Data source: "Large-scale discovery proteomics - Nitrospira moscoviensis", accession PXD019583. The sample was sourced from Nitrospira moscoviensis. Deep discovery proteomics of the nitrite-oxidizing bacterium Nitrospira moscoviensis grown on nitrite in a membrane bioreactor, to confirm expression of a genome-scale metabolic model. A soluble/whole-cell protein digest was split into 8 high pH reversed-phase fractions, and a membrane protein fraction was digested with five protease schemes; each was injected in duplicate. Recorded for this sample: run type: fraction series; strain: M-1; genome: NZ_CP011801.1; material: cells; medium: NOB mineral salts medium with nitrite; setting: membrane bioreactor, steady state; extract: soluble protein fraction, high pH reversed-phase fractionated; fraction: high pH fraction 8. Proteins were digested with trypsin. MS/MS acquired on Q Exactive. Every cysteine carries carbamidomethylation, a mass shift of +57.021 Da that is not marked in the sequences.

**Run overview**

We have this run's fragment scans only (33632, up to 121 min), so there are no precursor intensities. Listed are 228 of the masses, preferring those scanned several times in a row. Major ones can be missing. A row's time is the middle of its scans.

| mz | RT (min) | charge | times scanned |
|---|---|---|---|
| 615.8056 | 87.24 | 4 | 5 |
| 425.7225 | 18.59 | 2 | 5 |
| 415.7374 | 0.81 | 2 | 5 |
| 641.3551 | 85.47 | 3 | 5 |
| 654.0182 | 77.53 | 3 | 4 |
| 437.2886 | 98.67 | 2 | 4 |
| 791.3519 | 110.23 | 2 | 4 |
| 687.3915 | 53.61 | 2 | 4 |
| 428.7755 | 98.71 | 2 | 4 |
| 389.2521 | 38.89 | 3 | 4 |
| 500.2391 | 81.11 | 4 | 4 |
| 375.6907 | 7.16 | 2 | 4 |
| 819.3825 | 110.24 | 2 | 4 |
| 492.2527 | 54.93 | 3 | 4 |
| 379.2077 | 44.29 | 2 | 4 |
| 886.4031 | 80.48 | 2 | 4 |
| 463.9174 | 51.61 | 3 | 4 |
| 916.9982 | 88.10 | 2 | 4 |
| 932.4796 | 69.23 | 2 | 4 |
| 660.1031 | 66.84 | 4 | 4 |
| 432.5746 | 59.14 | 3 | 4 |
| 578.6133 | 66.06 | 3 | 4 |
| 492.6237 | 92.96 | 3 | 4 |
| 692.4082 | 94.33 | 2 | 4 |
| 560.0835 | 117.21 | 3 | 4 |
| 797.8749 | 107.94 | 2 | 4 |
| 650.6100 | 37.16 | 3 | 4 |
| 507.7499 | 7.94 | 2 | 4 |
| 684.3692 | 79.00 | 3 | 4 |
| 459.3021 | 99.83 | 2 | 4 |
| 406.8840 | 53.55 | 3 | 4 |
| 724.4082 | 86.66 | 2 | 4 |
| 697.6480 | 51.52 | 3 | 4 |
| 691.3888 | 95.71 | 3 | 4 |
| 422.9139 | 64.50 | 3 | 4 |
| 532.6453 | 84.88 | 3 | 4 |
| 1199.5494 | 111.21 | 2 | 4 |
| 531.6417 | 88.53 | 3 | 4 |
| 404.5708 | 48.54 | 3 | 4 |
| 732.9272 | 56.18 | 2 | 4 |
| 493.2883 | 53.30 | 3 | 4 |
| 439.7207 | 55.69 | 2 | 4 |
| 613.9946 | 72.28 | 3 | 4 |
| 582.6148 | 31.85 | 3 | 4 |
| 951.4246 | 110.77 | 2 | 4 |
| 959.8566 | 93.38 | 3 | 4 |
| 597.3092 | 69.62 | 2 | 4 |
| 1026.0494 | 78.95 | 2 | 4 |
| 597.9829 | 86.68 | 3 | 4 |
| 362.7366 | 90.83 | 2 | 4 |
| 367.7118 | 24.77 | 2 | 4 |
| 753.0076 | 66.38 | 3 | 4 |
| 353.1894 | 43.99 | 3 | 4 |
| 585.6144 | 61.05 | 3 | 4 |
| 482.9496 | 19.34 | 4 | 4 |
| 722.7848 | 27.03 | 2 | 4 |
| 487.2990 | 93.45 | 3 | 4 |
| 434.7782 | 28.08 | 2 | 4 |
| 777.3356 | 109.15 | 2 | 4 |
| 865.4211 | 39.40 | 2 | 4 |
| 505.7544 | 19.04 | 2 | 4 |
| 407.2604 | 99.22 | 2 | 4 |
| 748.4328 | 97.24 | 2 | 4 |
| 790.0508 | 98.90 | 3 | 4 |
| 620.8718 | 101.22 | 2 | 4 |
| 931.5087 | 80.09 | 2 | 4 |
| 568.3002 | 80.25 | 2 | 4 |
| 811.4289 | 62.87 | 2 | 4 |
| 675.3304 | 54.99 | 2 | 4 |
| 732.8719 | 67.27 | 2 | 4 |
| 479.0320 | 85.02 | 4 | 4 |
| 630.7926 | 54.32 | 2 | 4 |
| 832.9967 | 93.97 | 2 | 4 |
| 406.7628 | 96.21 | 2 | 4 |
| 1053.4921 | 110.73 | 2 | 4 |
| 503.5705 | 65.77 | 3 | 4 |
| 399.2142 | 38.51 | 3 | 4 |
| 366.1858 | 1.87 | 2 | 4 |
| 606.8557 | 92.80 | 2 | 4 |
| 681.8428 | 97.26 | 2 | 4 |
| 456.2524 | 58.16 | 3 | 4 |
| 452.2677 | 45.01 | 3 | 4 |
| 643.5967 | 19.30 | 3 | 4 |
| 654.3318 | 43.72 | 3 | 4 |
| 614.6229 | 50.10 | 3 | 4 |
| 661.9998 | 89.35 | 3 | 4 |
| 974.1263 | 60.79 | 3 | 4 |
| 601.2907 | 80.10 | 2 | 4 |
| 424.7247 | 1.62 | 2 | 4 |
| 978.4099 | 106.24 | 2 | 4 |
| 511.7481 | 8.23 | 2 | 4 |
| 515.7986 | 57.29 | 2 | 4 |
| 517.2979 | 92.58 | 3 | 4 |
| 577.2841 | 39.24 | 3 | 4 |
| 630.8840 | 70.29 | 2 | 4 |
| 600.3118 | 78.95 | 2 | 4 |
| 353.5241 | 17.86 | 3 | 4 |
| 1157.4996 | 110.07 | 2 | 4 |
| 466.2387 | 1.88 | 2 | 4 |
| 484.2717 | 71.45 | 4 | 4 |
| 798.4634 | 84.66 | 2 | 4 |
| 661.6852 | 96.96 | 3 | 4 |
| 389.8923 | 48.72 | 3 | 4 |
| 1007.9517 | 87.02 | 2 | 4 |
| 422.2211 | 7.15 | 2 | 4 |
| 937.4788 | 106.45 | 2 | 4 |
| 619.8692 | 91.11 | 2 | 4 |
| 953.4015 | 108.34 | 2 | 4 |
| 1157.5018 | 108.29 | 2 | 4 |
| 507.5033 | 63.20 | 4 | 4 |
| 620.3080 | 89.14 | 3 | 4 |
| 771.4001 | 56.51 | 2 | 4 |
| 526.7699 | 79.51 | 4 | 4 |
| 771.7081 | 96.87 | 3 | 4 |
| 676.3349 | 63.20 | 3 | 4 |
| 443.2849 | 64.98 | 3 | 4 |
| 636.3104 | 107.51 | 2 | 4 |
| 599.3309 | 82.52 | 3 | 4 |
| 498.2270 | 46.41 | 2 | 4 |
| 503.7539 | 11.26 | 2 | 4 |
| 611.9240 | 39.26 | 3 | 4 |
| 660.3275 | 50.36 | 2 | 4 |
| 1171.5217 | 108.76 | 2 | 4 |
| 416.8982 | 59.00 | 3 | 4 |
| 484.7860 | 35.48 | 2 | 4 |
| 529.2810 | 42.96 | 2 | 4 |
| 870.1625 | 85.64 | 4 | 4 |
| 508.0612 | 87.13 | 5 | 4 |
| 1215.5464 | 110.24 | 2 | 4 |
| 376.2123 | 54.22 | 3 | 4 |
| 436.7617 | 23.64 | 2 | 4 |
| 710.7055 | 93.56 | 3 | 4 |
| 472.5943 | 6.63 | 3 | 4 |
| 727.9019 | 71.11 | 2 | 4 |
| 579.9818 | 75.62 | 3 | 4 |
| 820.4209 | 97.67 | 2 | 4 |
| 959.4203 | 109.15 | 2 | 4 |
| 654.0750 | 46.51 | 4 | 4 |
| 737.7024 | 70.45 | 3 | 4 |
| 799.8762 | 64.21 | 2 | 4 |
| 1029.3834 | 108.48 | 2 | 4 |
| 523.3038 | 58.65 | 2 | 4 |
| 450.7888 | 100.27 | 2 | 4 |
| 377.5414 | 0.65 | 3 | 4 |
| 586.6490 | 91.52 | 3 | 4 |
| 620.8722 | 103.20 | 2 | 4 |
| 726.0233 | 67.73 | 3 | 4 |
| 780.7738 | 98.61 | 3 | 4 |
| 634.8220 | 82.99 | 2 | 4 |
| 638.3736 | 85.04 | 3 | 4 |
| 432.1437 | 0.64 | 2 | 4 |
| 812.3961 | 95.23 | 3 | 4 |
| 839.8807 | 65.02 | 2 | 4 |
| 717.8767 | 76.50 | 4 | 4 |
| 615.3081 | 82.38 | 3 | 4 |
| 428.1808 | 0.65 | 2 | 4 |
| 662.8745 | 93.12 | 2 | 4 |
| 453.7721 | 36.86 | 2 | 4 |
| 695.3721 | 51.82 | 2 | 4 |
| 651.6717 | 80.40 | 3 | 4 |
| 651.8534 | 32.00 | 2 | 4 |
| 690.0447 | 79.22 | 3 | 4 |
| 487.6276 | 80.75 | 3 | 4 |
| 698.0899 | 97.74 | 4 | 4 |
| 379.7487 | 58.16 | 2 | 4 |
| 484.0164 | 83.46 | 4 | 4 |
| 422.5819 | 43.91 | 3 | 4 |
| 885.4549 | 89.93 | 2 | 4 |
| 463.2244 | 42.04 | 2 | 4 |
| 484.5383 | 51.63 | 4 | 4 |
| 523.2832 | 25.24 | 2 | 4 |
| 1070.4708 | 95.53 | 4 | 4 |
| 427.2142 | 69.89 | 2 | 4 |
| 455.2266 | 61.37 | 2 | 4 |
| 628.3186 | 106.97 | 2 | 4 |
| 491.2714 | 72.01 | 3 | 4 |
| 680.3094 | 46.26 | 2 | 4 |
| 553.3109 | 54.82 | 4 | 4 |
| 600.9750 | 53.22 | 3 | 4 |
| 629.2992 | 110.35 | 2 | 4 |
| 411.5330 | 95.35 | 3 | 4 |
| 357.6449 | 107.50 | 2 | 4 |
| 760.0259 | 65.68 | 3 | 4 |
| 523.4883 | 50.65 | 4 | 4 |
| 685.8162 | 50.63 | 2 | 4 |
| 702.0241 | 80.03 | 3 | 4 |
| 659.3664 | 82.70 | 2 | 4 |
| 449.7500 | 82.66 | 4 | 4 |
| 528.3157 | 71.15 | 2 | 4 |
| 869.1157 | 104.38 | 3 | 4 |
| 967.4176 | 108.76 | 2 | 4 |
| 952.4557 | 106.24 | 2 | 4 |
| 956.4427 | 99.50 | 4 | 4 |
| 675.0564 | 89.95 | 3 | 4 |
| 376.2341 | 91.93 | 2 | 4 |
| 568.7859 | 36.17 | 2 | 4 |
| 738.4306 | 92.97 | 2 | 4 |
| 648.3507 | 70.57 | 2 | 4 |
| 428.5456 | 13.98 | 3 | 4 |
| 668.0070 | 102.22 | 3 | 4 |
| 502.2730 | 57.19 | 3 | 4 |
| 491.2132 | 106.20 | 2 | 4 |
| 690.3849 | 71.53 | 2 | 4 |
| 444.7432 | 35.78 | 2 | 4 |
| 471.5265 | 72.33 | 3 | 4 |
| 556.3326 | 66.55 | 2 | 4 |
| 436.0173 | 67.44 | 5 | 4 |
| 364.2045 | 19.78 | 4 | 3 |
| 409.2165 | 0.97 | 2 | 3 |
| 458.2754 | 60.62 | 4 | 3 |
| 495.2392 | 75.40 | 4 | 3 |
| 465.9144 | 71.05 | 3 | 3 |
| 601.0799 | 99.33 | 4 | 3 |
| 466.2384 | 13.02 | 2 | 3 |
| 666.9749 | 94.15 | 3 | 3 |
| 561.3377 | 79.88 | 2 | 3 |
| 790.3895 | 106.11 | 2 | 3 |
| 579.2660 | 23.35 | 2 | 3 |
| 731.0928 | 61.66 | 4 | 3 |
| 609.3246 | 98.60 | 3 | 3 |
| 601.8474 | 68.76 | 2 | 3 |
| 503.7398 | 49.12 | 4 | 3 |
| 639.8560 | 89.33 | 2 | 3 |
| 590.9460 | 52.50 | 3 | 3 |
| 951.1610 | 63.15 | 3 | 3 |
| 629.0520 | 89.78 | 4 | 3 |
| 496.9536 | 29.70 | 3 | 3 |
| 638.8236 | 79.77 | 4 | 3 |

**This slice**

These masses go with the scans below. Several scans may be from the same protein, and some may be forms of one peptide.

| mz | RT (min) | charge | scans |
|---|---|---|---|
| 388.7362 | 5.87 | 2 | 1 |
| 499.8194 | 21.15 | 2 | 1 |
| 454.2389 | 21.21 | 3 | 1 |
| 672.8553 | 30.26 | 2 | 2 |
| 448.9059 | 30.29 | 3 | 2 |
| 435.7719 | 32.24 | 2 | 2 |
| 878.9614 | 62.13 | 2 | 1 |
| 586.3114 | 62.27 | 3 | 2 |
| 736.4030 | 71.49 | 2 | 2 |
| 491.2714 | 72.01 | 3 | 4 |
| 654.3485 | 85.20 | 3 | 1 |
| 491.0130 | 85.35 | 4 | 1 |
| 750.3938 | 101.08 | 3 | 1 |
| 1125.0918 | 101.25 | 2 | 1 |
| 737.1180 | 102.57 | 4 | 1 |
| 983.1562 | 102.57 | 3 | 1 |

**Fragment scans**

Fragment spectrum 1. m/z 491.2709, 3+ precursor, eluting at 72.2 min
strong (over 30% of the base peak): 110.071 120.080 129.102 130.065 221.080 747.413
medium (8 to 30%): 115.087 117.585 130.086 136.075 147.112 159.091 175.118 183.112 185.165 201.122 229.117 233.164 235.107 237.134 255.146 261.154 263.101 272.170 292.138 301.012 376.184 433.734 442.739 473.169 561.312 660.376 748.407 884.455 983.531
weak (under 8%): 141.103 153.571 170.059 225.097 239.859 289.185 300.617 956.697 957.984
ID: LDFLVHSVAFAPR
Conf.: high
Alternative assignments: none
Marked peaks: 175.12: y1 +R; 272.17: y2 +P; 561.31: y5 +AFA; 660.38: y6 +V; 747.41: y7 +S; 884.46: y8 +H; 442.74: y8++; 983.53: y9 +V; 229.12: b2 +LD; 376.18: b3 +F; 255.15: y2-NH3; 433.73: y8-H2O++; 201.12: a2; 225.10: int. HS; 235.11: int. DF-CO; 237.13: int. VH; 263.10: int. DF; 110.07: imm. H; 120.08: imm. F

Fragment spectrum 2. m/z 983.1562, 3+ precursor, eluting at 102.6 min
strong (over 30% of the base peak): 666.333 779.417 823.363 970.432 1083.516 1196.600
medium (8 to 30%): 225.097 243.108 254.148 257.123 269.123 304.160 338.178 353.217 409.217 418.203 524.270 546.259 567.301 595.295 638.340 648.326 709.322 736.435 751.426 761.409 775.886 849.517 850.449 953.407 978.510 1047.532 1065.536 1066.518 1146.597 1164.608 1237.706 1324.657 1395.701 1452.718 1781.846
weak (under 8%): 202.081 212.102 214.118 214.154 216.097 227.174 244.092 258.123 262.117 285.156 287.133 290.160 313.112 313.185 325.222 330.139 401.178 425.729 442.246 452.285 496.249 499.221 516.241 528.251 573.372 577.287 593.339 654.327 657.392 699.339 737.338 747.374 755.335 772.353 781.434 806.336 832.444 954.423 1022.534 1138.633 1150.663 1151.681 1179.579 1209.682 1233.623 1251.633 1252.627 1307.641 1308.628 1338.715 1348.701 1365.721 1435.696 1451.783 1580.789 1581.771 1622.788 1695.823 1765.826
ID: HSIAWAIAQSVSNQGAQLLFNYQNER as its M+2 isotope
Conf.: high
Alternative assignments: none
Marked peaks: 304.16: y2 +ER; 418.20: y3 +N; 546.26: y4 +Q; 709.32: y5 +Y; 823.36: y6 +N; 970.43: y7 +F; 1083.52: y8 +L; 1196.60: y9 +L; 1324.66: y10 +Q; 1395.70: y11 +A; 1452.72: y12 +G; 1781.85: y15 +SNQ; 225.10: b2 +HS; 338.18: b3 +I; 409.22: b4 +A; 595.30: b5 +W; 666.33: b6 +A; 779.42: b7 +I; 850.45: b8 +A; 425.73: b8++; 978.51: b9 +Q; 1065.54: b10 +S; 1164.61: b11 +V; 1251.63: b12 +S; 747.37: b14++ +NQ; 775.89: b15++ +G; 287.13: y2-NH3; 401.18: y3-NH3; 528.25: y4-H2O; 806.34: y6-NH3; 953.41: y7-NH3; 1179.58: y9-NH3; 1307.64: y10-NH3; 1435.70: y12-NH3; 577.29: b5-H2O; 648.33: b6-H2O; 761.41: b7-H2O; 832.44: b8-H2O; 1047.53: b10-H2O; 524.27: b10-H2O++; 1146.60: b11-H2O; 1233.62: b12-H2O; 567.30: a5; 638.34: a6; 751.43: a7; 202.08: int. SN; 216.10: int. QS; 227.17: int. LL; 243.11: int. NQ; 244.09: int. NE; 257.12: int. QGA; 258.12: int. AW; 262.12: int. FN; 313.19: int. IAQ; 330.14: int. SNQ; 1252.63: b12 isotope

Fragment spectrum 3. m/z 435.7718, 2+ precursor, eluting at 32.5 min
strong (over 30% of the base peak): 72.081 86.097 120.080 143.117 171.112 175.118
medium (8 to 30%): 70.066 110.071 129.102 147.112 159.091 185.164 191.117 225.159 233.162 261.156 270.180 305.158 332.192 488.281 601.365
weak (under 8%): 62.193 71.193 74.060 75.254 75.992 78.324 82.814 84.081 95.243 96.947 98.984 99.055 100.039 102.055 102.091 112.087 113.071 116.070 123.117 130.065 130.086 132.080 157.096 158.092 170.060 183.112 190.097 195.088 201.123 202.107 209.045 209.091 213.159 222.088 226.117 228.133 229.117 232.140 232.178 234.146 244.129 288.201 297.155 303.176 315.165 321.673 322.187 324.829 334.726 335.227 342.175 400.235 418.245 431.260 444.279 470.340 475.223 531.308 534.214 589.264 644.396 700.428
ID: GLVIGVANK
Conf.: high
Alternative assignments: none
Marked peaks: 147.11: y1 +K; 261.16: y2 +N; 332.19: y3 +A; 431.26: y4 +V; 488.28: y5 +G; 601.37: y6 +I; 700.43: y7 +V; 171.11: b2 +GL; 270.18: b3 +V; 129.10: y1-H2O; 130.09: y1-NH3; 244.13: y2-NH3; 315.17: y3-NH3; 143.12: a2; 157.10: int. GV; 185.16: int. LV-CO; 213.16: int. LV; 228.13: int. GVA; 342.18: int. GVAN; 72.08: imm. V; 84.08: imm. K-NH3; 86.10: imm. L/I

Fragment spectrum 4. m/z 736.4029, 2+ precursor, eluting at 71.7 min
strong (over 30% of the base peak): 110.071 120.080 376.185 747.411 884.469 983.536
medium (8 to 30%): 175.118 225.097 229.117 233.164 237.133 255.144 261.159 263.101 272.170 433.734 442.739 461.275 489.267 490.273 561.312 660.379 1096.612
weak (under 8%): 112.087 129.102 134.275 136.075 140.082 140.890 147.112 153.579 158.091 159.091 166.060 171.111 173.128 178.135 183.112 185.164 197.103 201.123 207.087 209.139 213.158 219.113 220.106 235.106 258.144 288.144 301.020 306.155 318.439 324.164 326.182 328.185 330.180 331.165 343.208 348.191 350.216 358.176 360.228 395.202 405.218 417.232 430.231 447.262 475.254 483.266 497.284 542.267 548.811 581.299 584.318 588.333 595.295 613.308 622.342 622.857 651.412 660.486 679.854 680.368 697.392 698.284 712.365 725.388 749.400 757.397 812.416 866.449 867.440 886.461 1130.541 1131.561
Same neutral mass as scan 1, at another charge. Recurring here: scan 1's y1, y2, y5, y6, y7, y8, y8++ and y9.
ID: LDFLVHSVAFAPR
Conf.: high
Alternative assignments: none
Marked peaks: 175.12: y1 +R; 272.17: y2 +P; 343.21: y3 +A; 490.27: y4 +F; 561.31: y5 +A; 660.38: y6 +V; 747.41: y7 +S; 884.47: y8 +H; 442.74: y8++; 983.54: y9 +V; 1096.61: y10 +L; 548.81: y10++; 622.34: y11++ +F; 679.85: y12++ +D; 229.12: b2 +LD; 376.19: b3 +F; 489.27: b4 +L; 588.33: b5 +V; 725.39: b6 +H; 812.42: b7 +S; 158.09: y1-NH3; 255.14: y2-NH3; 326.18: y3-NH3; 866.45: y8-H2O; 867.44: y8-NH3; 433.73: y8-H2O++; 483.27: y9-H2O++; 358.18: b3-H2O; 201.12: a2; 348.19: a3; 461.28: a4; 171.11: int. VA; 185.16: int. LV-CO; 197.10: int. HS-CO; 207.09: int. HS-H2O; 209.14: int. VH-CO; 213.16: int. LV; 219.11: int. AF; 225.10: int. HS; 233.16: int. FL-CO; 235.11: int. DF-CO; 237.13: int. VH; 258.14: int. SVA; 261.16: int. FL; 263.10: int. DF; 306.16: int. VHS-H2O; 324.16: int. VHS; 350.22: int. LVH; 360.23: int. FLV; 395.20: int. HSVA; 475.25: int. DFLV; 497.28: int. FLVH; 110.07: imm. H; 112.09: imm. R-NH3; 120.08: imm. F

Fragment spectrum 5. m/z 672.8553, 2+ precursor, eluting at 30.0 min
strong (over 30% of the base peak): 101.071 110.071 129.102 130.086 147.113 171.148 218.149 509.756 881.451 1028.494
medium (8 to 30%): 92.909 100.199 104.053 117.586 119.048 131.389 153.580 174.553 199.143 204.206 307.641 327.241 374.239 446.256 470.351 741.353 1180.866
ID: VVQHYNVMGVAK
Conf.: high
Alternative assignments: none
Marked peaks: 147.11: y1 +K; 218.15: y2 +A; 374.24: y4 +GV; 881.45: y8; 509.76: y9++ +H; 199.14: b2 +VV; 1028.49: b9; 129.10: y1-H2O; 130.09: y1-NH3; 171.15: a2; 101.07: imm. Q; 104.05: imm. M; 110.07: imm. H

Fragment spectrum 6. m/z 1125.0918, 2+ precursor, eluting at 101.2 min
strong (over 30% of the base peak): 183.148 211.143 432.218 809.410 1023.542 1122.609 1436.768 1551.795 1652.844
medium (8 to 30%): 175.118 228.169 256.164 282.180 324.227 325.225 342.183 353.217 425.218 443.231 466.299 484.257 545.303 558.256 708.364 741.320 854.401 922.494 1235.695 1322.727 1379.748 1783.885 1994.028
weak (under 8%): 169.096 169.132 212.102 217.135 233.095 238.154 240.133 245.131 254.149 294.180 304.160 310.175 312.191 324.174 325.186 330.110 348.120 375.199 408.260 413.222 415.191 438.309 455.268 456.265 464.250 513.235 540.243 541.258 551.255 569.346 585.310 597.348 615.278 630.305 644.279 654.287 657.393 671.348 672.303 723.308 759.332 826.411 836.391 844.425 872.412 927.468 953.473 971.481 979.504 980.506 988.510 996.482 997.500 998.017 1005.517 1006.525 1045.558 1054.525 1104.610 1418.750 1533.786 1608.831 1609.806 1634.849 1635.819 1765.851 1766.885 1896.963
ID: AALPLMTDGGSIVTLTYLGAER
Conf.: high
Alternative assignments: none
Marked peaks: 175.12: y1 +R; 304.16: y2 +E; 375.20: y3 +A; 432.22: y4 +G; 545.30: y5 +L; 708.36: y6 +Y; 809.41: y7 +T; 922.49: y8 +L; 1023.54: y9 +T; 1122.61: y10 +V; 1235.70: y11 +I; 1322.73: y12 +S; 1379.75: y13 +G; 1436.77: y14 +G; 1551.80: y15 +D; 1652.84: y16 +T; 1783.89: y17 +M; 1896.96: y18 +L; 1994.03: y19 +P; 256.16: b3 +AAL; 353.22: b4 +P; 466.30: b5 +L; 415.19: y4-NH3; 1006.53: y9-NH3; 1104.61: y10-H2O; 1418.75: y14-H2O; 1533.79: y15-H2O; 1635.82: y16-NH3; 988.51: y19-H2O++; 238.15: b3-H2O; 996.48: b11-H2O; 228.17: a3; 325.23: a4; 438.31: a5; 183.15: int. LP-CO; 211.14: int. LP; 217.14: int. LM-CO; 233.10: int. MT; 245.13: int. LM; 282.18: int. ALP; 324.23: int. LPL; 330.11: int. MTD-H2O; 342.18: int. PLM; 348.12: int. MTD; 443.23: int. PLMT; 455.27: int. LPLM; 558.26: int. PLMTD; 615.28: int. PLMTDG

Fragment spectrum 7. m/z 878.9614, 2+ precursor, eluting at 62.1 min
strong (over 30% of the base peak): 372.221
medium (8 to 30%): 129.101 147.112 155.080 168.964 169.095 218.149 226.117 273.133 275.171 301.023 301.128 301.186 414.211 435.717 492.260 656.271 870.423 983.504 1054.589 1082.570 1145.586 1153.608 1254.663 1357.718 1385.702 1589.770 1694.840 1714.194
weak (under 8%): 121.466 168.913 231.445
ID: LRENVEELVATMPGAK
Conf.: high
Alternative assignments: none
Marked peaks: 147.11: y1 +K; 218.15: y2 +A; 275.17: y3 +G; 372.22: y4 +P; 1145.59: y11; 870.42: b7; 983.50: b8 +L; 492.26: b8++; 1082.57: b9 +V; 1153.61: b10 +A; 1254.66: b11 +T; 1385.70: b12 +M; 129.10: y1-H2O; 1054.59: a9; 155.08: int. PG; 226.12: int. PGA

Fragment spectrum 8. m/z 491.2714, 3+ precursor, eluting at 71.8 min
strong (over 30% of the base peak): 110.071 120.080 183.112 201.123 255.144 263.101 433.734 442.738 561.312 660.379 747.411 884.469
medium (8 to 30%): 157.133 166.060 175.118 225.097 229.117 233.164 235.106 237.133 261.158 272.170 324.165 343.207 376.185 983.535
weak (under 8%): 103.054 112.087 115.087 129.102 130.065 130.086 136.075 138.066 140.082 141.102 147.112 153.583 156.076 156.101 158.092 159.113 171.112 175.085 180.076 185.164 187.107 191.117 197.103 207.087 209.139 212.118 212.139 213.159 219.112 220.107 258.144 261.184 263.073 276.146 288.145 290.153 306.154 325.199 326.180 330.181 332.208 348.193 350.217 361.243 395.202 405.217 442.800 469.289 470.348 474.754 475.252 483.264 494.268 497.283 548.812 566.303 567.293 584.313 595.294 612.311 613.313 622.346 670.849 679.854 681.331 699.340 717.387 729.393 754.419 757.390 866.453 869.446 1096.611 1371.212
Same neutral mass as scan 4, in a different charge state and at about the same time. Recurring here: that scan's y7, y8, y8++, y9, y10, y10++, y11++ and y12++.
ID: LDFLVHSVAFAPR
Conf.: high
Alternative assignments: none
Marked peaks: 175.12: y1 +R; 272.17: y2 +P; 343.21: y3 +A; 561.31: y5 +AF; 660.38: y6 +V; 747.41: y7 +S; 884.47: y8 +H; 442.74: y8++; 983.54: y9 +V; 1096.61: y10 +L; 548.81: y10++; 622.35: y11++ +F; 679.85: y12++ +D; 229.12: b2 +LD; 376.19: b3 +F; 158.09: y1-NH3; 255.14: y2-NH3; 326.18: y3-NH3; 729.39: y7-H2O; 866.45: y8-H2O; 433.73: y8-H2O++; 483.26: y9-H2O++; 670.85: y12-H2O++; 201.12: a2; 348.19: a3; 159.11: int. SV-CO; 171.11: int. VA; 185.16: int. LV-CO; 187.11: int. SV; 191.12: int. AF-CO; 197.10: int. HS-CO; 207.09: int. HS-H2O; 209.14: int. VH-CO; 213.16: int. LV; 219.11: int. AF; 225.10: int. HS; 233.16: int. FL-CO; 235.11: int. DF-CO; 237.13: int. VH; 258.14: int. SVA; 261.16: int. FL; 263.10: int. DF; 306.15: int. VHS-H2O; 324.17: int. VHS; 350.22: int. LVH; 395.20: int. HSVA; 475.25: int. DFLV; 497.28: int. FLVH; 110.07: imm. H; 112.09: imm. R-NH3; 120.08: imm. F

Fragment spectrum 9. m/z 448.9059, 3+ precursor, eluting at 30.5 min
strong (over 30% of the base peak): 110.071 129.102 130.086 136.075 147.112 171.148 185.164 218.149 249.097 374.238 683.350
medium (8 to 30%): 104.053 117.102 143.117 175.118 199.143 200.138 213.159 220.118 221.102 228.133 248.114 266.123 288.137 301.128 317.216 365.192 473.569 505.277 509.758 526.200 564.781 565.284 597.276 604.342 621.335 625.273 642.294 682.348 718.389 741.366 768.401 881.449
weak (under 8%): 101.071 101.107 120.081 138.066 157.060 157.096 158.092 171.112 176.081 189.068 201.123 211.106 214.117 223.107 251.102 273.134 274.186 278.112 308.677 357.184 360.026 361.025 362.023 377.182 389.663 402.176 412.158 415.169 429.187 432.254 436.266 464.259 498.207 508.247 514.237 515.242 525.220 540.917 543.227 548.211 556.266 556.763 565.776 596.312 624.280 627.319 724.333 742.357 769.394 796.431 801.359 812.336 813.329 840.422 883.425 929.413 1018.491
The same neutral mass as scan 5, at another charge and at about the same time. The peaks in common include scan 5's b2, y1, y2, y4, y8 and y9++.
ID: VVQHYNVMGVAK
Conf.: high
Alternative assignments: none
Marked peaks: 147.11: y1 +K; 218.15: y2 +A; 317.22: y3 +V; 374.24: y4 +G; 505.28: y5 +M; 604.34: y6 +V; 718.39: y7 +N; 881.45: y8 +Y; 509.76: y9++ +H; 199.14: b2 +VV; 464.26: b4 +QH; 627.32: b5 +Y; 741.37: b6 +N; 129.10: y1-H2O; 130.09: y1-NH3; 200.14: y2-H2O; 201.12: y2-NH3; 724.33: b6-NH3; 171.15: a2; 436.27: a4; 143.12: int. VA-CO; 157.10: int. GV; 171.11: int. VA; 189.07: int. MG; 214.12: int. NV; 228.13: int. VQ; 266.12: int. QH; 273.13: int. HY-CO; 278.11: int. YN; 288.14: int. VMG; 301.13: int. HY; 365.19: int. VQH; 377.18: int. YNV; 402.18: int. NVMG; 415.17: int. HYN; 429.19: int. QHY; 514.24: int. HYNV; 543.23: int. QHYN; 101.07: imm. Q; 101.11: imm. K; 104.05: imm. M; 110.07: imm. H; 136.08: imm. Y

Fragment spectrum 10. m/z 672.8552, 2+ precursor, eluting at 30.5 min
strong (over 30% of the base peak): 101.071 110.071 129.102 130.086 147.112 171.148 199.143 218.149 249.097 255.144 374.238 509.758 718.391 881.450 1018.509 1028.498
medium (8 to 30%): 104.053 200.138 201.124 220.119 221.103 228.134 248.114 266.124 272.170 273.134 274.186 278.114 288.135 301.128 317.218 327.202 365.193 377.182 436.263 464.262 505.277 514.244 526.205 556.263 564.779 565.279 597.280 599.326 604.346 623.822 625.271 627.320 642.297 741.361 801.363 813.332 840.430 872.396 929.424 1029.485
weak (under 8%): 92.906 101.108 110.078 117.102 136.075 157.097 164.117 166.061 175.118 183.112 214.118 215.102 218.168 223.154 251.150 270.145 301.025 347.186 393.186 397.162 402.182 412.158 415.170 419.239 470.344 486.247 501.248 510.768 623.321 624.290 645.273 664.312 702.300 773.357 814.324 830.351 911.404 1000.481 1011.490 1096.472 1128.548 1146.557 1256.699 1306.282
Same neutral mass as scan 9, in a different charge state and at about the same time. Shared peaks include scan 9's y2, y3, y4, y5, y6, y7, y8 and y9++.
ID: VVQHYNVMGVAK
Conf.: high
Alternative assignments: none
Marked peaks: 147.11: y1 +K; 218.15: y2 +A; 317.22: y3 +V; 374.24: y4 +G; 505.28: y5 +M; 604.35: y6 +V; 718.39: y7 +N; 881.45: y8 +Y; 1018.51: y9 +H; 509.76: y9++; 1146.56: y10 +Q; 623.32: y11++ +V; 199.14: b2 +VV; 327.20: b3 +Q; 464.26: b4 +H; 627.32: b5 +Y; 741.36: b6 +N; 840.43: b7 +V; 486.25: b8++ +M; 1028.50: b9 +G; 129.10: y1-H2O; 130.09: y1-NH3; 200.14: y2-H2O; 201.12: y2-NH3; 501.25: y9-NH3++; 565.28: y10-NH3++; 171.15: a2; 436.26: a4; 599.33: a5; 157.10: int. GV; 214.12: int. NV; 228.13: int. VQ; 266.12: int. QH; 273.13: int. HY-CO; 278.11: int. YN; 288.14: int. VMG; 301.13: int. HY; 365.19: int. VQH; 377.18: int. YNV; 402.18: int. NVMG; 415.17: int. HYN; 101.07: imm. Q; 101.11: imm. K; 104.05: imm. M; 110.07: imm. H; 136.08: imm. Y; 623.82: y11++ isotope

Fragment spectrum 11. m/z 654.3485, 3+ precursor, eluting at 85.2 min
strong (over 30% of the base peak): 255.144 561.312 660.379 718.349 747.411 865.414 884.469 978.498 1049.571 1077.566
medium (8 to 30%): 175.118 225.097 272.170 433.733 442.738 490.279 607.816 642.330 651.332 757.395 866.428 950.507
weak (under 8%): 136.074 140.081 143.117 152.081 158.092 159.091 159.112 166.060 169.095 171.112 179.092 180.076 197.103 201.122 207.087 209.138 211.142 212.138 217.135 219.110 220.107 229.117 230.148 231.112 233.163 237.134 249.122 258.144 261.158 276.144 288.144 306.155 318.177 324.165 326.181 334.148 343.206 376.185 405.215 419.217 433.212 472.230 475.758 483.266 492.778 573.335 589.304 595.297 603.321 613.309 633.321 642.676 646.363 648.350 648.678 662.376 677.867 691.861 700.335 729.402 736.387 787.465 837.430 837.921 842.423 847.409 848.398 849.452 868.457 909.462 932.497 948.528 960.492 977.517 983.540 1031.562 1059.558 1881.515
Relative to scan 8, this peptide measures about 489.23 Da heavier. Recurring here: that scan's y2, y3, y5, y6, y7, y8, y8++ and y9. Shifted by that mass: scan 8's b2 to 718.35 (b6 here), b3 to 865.41 (b7 here).
ID: EFGRLDFLVHSVAFAPR
Conf.: high
Alternative assignments: none
Marked peaks: 175.12: y1 +R; 272.17: y2 +P; 343.21: y3 +A; 490.28: y4 +F; 561.31: y5 +A; 660.38: y6 +V; 747.41: y7 +S; 884.47: y8 +H; 442.74: y8++; 983.54: y9 +V; 603.32: b5; 718.35: b6 +D; 865.41: b7 +F; 433.21: b7++; 978.50: b8 +L; 1077.57: b9 +V; 607.82: b10++ +H; 651.33: b11++ +S; 736.39: b13++ +VA; 158.09: y1-NH3; 255.14: y2-NH3; 326.18: y3-NH3; 729.40: y7-H2O; 433.73: y8-H2O++; 483.27: y9-H2O++; 472.23: b4-H2O; 700.34: b6-H2O; 847.41: b7-H2O; 960.49: b8-H2O; 1059.56: b9-H2O; 642.33: b11-H2O++; 691.86: b12-H2O++; 249.12: a2; 950.51: a8; 1049.57: a9; 648.35: p-H2O+++; 648.68: p-NH3+++; 143.12: int. VA-CO; 169.10: int. AP; 171.11: int. VA; 197.10: int. HS-CO; 201.12: int. LD-CO; 207.09: int. HS-H2O; 209.14: int. VH-CO; 219.11: int. AF; 225.10: int. HS; 229.12: int. LD; 233.16: int. FL-CO; 237.13: int. VH; 258.14: int. SVA; 261.16: int. FL; 306.16: int. VHS-H2O; 318.18: int. VAF; 324.17: int. VHS; 376.19: int. LDF

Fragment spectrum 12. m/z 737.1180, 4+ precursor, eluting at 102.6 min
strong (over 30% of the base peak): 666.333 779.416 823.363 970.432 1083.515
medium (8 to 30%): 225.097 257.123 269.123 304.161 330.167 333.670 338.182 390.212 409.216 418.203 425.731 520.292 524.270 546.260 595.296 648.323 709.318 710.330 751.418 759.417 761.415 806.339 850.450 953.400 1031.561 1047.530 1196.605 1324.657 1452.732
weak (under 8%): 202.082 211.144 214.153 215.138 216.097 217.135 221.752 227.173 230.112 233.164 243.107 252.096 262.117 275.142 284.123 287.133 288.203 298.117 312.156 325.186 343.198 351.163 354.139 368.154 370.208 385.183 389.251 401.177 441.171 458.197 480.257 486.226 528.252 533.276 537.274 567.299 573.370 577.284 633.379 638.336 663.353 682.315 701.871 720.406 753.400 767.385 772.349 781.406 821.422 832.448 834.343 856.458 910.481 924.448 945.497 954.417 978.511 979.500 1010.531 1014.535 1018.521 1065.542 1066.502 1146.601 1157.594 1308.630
ID: HSIAWAIAQSVSNQGAQLLFNYQNER
Conf.: high
Alternative assignments: none
Marked peaks: 304.16: y2 +ER; 418.20: y3 +N; 546.26: y4 +Q; 709.32: y5 +Y; 823.36: y6 +N; 970.43: y7 +F; 1083.52: y8 +L; 1196.61: y9 +L; 1324.66: y10 +Q; 1452.73: y12 +GA; 225.10: b2 +HS; 338.18: b3 +I; 409.22: b4 +A; 595.30: b5 +W; 666.33: b6 +A; 333.67: b6++; 779.42: b7 +I; 390.21: b7++; 850.45: b8 +A; 425.73: b8++; 978.51: b9 +Q; 1065.54: b10 +S; 533.28: b10++; 287.13: y2-NH3; 401.18: y3-NH3; 528.25: y4-H2O; 806.34: y6-NH3; 953.40: y7-NH3; 1066.50: y8-NH3; 577.28: b5-H2O; 648.32: b6-H2O; 761.42: b7-H2O; 832.45: b8-H2O; 1047.53: b10-H2O; 524.27: b10-H2O++; 1146.60: b11-H2O; 979.50: b19-H2O++; 567.30: a5; 638.34: a6; 751.42: a7; 202.08: int. SN; 216.10: int. QS; 227.17: int. LL; 243.11: int. NQ; 257.12: int. QGA; 262.12: int. FN; 370.21: int. GAQL; 385.18: int. QGAQ

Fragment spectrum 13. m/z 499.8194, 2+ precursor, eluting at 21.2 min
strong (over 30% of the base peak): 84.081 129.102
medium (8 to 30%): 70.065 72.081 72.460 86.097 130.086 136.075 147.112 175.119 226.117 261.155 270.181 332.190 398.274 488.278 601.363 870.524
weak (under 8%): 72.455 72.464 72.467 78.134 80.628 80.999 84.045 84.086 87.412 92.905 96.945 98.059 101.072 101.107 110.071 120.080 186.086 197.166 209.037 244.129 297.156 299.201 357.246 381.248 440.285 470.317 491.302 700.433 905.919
Compared with scan 3, this peptide measures about 128.10 Da heavier. Shared peaks include scan 3's y1, y2, y3, y5, y6 and y7. Shifted by that mass: scan 3's b2 to 299.20 (b3 here), b3 to 398.27 (b4 here).
ID: KGLVIGVANK
Conf.: high
Alternative assignments: none
Marked peaks: 147.11: y1 +K; 261.16: y2 +N; 332.19: y3 +A; 488.28: y5 +GV; 601.36: y6 +I; 700.43: y7 +V; 870.52: y9 +GL; 299.20: b3 +KGL; 398.27: b4 +V; 129.10: y1-H2O; 130.09: y1-NH3; 244.13: y2-NH3; 381.25: b4-NH3; 101.11: a1; 491.30: p-NH3++; 270.18: int. GLV; 72.08: imm. V; 84.08: imm. K-NH3; 86.10: imm. L/I

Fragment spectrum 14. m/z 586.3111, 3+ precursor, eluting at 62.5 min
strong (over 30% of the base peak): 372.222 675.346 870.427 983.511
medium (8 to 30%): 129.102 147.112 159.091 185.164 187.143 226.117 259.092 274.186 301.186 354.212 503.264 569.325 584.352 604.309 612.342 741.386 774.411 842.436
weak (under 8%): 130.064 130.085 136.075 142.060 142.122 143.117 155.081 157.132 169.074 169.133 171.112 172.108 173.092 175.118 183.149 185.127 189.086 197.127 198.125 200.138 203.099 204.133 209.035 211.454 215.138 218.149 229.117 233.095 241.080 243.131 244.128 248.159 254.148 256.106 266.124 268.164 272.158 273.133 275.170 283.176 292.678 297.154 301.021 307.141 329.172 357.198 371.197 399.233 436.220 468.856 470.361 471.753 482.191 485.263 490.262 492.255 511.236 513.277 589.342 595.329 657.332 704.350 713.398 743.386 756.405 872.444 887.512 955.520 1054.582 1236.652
Same neutral mass as scan 7, at another charge and at about the same time. Recurring here: that scan's b7, b8, b8++, y1, y2, y3 and y4.
ID: LRENVEELVATMPGAK
Conf.: high
Alternative assignments: none
Marked peaks: 147.11: y1 +K; 218.15: y2 +A; 275.17: y3 +G; 372.22: y4 +P; 503.26: y5 +M; 604.31: y6 +T; 675.35: y7 +A; 774.41: y8 +V; 399.23: b3 +LRE; 513.28: b4 +N; 612.34: b5 +V; 741.39: b6 +E; 371.20: b6++; 870.43: b7 +E; 983.51: b8 +L; 492.26: b8++; 129.10: y1-H2O; 130.09: y1-NH3; 200.14: y2-H2O; 354.21: y4-H2O; 657.33: y7-H2O; 329.17: y7-H2O++; 756.41: y8-H2O; 1236.65: b11-H2O; 584.35: a5; 842.44: a7; 955.52: a8; 143.12: int. VA-CO; 155.08: int. PG; 171.11: int. VA; 173.09: int. AT; 215.14: int. EL-CO; 226.12: int. PGA; 229.12: int. VE; 233.10: int. TM; 241.08: int. EE-H2O; 243.13: int. EL; 254.15: int. VAT-H2O; 259.09: int. EE; 272.16: int. VAT

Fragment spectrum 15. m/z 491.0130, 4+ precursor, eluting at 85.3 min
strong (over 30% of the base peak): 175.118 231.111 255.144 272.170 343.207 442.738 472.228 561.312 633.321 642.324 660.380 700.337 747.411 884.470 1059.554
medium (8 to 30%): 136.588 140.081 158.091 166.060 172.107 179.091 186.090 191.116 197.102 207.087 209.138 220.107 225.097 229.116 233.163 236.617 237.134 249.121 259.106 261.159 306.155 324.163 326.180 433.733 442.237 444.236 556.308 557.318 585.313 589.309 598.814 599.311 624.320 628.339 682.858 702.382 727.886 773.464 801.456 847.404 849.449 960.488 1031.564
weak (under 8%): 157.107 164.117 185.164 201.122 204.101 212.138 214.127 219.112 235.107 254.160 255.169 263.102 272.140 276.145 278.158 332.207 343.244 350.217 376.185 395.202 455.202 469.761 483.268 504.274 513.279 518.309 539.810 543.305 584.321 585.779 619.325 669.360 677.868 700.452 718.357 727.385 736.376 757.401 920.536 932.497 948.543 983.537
The same neutral mass as scan 11, at another charge and at about the same time. The peaks in common include scan 11's y2, y3, y5, y6, y7, y8, y8++ and y9.
ID: EFGRLDFLVHSVAFAPR
Conf.: high
Alternative assignments: none
Marked peaks: 175.12: y1 +R; 272.17: y2 +P; 136.59: y2++; 343.21: y3 +A; 172.11: y3++; 561.31: y5 +AF; 660.38: y6 +V; 747.41: y7 +S; 884.47: y8 +H; 442.74: y8++; 983.54: y9 +V; 543.31: y14+++; 157.11: y1-H2O; 158.09: y1-NH3; 254.16: y2-H2O; 255.14: y2-NH3; 326.18: y3-NH3; 433.73: y8-H2O++; 483.27: y9-H2O++; 539.81: y10-H2O++; 727.89: y13-NH3++; 259.11: b2-H2O; 472.23: b4-H2O; 236.62: b4-H2O++; 585.31: b5-H2O; 700.34: b6-H2O; 847.40: b7-H2O; 960.49: b8-H2O; 1059.55: b9-H2O; 598.81: b10-H2O++; 642.32: b11-H2O++; 727.39: b13-H2O++; 249.12: a2; 191.12: int. AF-CO; 197.10: int. HS-CO; 201.12: int. LD-CO; 207.09: int. HS-H2O; 209.14: int. VH-CO; 214.13: int. GR; 219.11: int. AF; 225.10: int. HS; 229.12: int. LD; 233.16: int. FL-CO; 235.11: int. DF-CO; 237.13: int. VH; 261.16: int. FL; 263.10: int. DF; 306.16: int. VHS-H2O; 324.16: int. VHS; 350.22: int. LVH; 376.19: int. LDF; 395.20: int. HSVA; 442.24: int. GRLD; 599.31: b10-H2O++ isotope

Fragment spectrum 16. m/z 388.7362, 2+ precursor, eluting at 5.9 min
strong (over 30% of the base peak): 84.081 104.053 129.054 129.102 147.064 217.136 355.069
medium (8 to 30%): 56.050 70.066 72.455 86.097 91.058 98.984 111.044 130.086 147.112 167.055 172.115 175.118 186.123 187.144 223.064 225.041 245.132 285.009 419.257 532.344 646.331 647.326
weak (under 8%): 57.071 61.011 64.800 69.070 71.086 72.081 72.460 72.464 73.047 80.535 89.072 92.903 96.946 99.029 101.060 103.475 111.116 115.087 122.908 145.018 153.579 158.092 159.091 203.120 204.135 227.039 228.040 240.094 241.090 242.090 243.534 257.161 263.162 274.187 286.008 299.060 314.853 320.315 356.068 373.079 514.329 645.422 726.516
ID: MLLSGKK
Conf.: fairly high
Alternative assignments: none
Marked peaks: 147.11: y1 +K; 419.26: y4 +SGK; 532.34: y5 +L; 645.42: y6 +L; 245.13: b2 +ML; 129.10: y1-H2O; 130.09: y1-NH3; 514.33: y5-H2O; 217.14: a2; 84.08: imm. K-NH3; 86.10: imm. L/I; 104.05: imm. M

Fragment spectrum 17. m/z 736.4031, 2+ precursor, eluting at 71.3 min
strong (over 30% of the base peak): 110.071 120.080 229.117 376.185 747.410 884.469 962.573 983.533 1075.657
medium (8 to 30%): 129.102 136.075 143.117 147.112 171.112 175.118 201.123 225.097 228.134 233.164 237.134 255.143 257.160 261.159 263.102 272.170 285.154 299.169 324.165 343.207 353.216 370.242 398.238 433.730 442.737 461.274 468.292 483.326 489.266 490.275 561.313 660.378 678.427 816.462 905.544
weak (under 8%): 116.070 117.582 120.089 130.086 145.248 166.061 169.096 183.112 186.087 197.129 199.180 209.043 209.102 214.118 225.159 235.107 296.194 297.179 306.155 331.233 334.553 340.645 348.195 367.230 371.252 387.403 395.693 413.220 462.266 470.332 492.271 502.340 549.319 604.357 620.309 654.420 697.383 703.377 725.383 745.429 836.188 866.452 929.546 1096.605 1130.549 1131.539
Same precursor as scan 4 and at about the same time. Recurring here: scan 4's y3, y4, y5, y6, y7, y8, y8++ and y9.
ID: LDFLVHSVAFAPR
Conf.: high
Alternative assignments: none
Marked peaks: 175.12: y1 +R; 272.17: y2 +P; 343.21: y3 +A; 490.28: y4 +F; 561.31: y5 +A; 660.38: y6 +V; 747.41: y7 +S; 884.47: y8 +H; 442.74: y8++; 983.53: y9 +V; 492.27: y9++; 229.12: b2 +LD; 376.19: b3 +F; 489.27: b4 +L; 255.14: y2-NH3; 866.45: y8-H2O; 433.73: y8-H2O++; 201.12: a2; 461.27: a4; 169.10: int. AP; 225.10: int. HS; 233.16: int. FL-CO; 235.11: int. DF-CO; 237.13: int. VH; 261.16: int. FL; 263.10: int. DF; 306.16: int. VHS-H2O; 324.17: int. VHS; 110.07: imm. H; 120.08: imm. F
Probable co-eluting peptide: LGAGVLGLNPLHALK/2 at m/z 736.95, with 147.11: y1; 171.11: b2; 299.17: b4; 331.23: y3; 398.24: b5; 468.29: y4; 678.43: y6; 962.57: y9; 1075.66: y10

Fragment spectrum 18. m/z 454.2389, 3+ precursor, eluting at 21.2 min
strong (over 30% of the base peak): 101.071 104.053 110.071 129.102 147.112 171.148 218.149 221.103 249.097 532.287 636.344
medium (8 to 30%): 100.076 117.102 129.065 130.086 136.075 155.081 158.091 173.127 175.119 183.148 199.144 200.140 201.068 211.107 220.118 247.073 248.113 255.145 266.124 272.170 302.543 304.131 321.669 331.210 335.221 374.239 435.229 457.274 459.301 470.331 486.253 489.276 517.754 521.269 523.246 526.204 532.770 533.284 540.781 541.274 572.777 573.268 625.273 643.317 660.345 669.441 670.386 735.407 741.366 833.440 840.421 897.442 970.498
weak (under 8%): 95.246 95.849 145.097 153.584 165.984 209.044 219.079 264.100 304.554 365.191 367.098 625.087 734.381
Against scan 5, the neutral mass is about 16.00 Da heavier. The peaks in common include that scan's b2, y1, y2 and y4. Shifted by that mass, divided by the ion's charge: that scan's y8 to 897.44, y9++ to 517.75.
ID: VVQHYNVM(ox)GVAK
Conf.: high
Alternative assignments: none
Marked peaks: 147.11: y1 +K; 218.15: y2 +A; 374.24: y4 +GV; 521.27: y5 +M(ox); 734.38: y7 +NV; 897.44: y8 +Y; 517.75: y9++ +H; 199.14: b2 +VV; 741.37: b6; 840.42: b7 +V; 129.10: y1-H2O; 130.09: y1-NH3; 200.14: y2-H2O; 457.27: y5-CH4SO; 670.39: y7-CH4SO; 970.50: y9-CH4SO; 573.27: y10-NH3++; 171.15: a2; 304.13: int. VM(ox)G; 365.19: int. VQH; 101.07: imm. Q; 104.05: imm. M; 110.07: imm. H; 136.08: imm. Y

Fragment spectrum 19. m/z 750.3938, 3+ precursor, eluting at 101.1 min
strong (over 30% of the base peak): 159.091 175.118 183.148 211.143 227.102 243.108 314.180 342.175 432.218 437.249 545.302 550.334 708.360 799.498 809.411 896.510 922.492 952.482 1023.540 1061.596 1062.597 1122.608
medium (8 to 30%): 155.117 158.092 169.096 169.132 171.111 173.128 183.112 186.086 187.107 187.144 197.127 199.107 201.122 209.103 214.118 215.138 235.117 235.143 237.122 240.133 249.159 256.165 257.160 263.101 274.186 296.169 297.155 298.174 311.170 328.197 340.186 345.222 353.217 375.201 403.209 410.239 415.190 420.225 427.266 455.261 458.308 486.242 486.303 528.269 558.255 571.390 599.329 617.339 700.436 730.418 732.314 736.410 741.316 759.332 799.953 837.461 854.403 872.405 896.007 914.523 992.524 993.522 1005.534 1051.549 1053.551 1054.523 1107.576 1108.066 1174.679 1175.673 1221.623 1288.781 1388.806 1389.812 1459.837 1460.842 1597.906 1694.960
Same neutral mass as scan 6, in a different charge state and at about the same time. The peaks in common include that scan's y3, y4, y5, y6, y7, y8, y9 and y10.
ID: AALPLMTDGGSIVTLTYLGAER
Conf.: high
Alternative assignments: none
Marked peaks: 175.12: y1 +R; 375.20: y3 +AE; 432.22: y4 +G; 545.30: y5 +L; 708.36: y6 +Y; 809.41: y7 +T; 922.49: y8 +L; 1023.54: y9 +T; 1122.61: y10 +V; 256.17: b3 +AAL; 353.22: b4 +P; 158.09: y1-NH3; 415.19: y4-NH3; 528.27: y5-NH3; 1005.53: y9-H2O; 558.26: int. PLMTD
Probable co-eluting peptide: GAGGVIPPHATLIFDVELLGLR/3 at m/z 749.09, with 186.09: b3; 243.11: b4; 342.18: b5; 345.22: y3; 455.26: b6; 458.31: y4; 571.39: y5; 700.44: y6; 799.50: y7; 914.52: y8; 1061.60: y9; 1174.68: y10; 1388.81: y12; 1459.84: y13

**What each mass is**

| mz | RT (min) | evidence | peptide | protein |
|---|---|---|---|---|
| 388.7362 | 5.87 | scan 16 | MLLSGKK | fabI |
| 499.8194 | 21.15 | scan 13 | KGLVIGVANK | fabI |
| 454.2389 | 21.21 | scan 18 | VVQHYNVM(ox)GVAK | fabI |
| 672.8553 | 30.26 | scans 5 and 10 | VVQHYNVMGVAK | fabI |
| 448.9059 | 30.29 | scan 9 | VVQHYNVMGVAK | fabI |
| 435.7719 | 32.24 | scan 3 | GLVIGVANK | fabI |
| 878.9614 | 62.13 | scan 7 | LRENVEELVATMPGAK | fabI |
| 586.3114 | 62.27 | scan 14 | LRENVEELVATMPGAK | fabI |
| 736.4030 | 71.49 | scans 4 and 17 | LDFLVHSVAFAPR | fabI |
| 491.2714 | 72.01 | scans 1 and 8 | LDFLVHSVAFAPR | fabI |
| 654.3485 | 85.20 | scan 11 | EFGRLDFLVHSVAFAPR | fabI |
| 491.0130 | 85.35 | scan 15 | EFGRLDFLVHSVAFAPR | fabI |
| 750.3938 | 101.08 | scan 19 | AALPLMTDGGSIVTLTYLGAER | fabI |
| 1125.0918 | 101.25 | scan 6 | AALPLMTDGGSIVTLTYLGAER | fabI |
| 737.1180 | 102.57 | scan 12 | HSIAWAIAQSVSNQGAQLLFNYQNER | fabI |
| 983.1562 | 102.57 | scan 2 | HSIAWAIAQSVSNQGAQLLFNYQNER as its M+2 isotope | fabI |

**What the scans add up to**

- Scans 1, 2, 3, 4, 5, 6, 7, 8, 9, 10, 11, 12, 13, 14, 15, 16, 17, 18 and 19: 9 peptides of Enoyl-[acyl-carrier-protein] reductase [NADH] (fabI, A0A0K2G6S1). These scans cover residues 1-58, 80-96 and 128-161 of its 259 residues.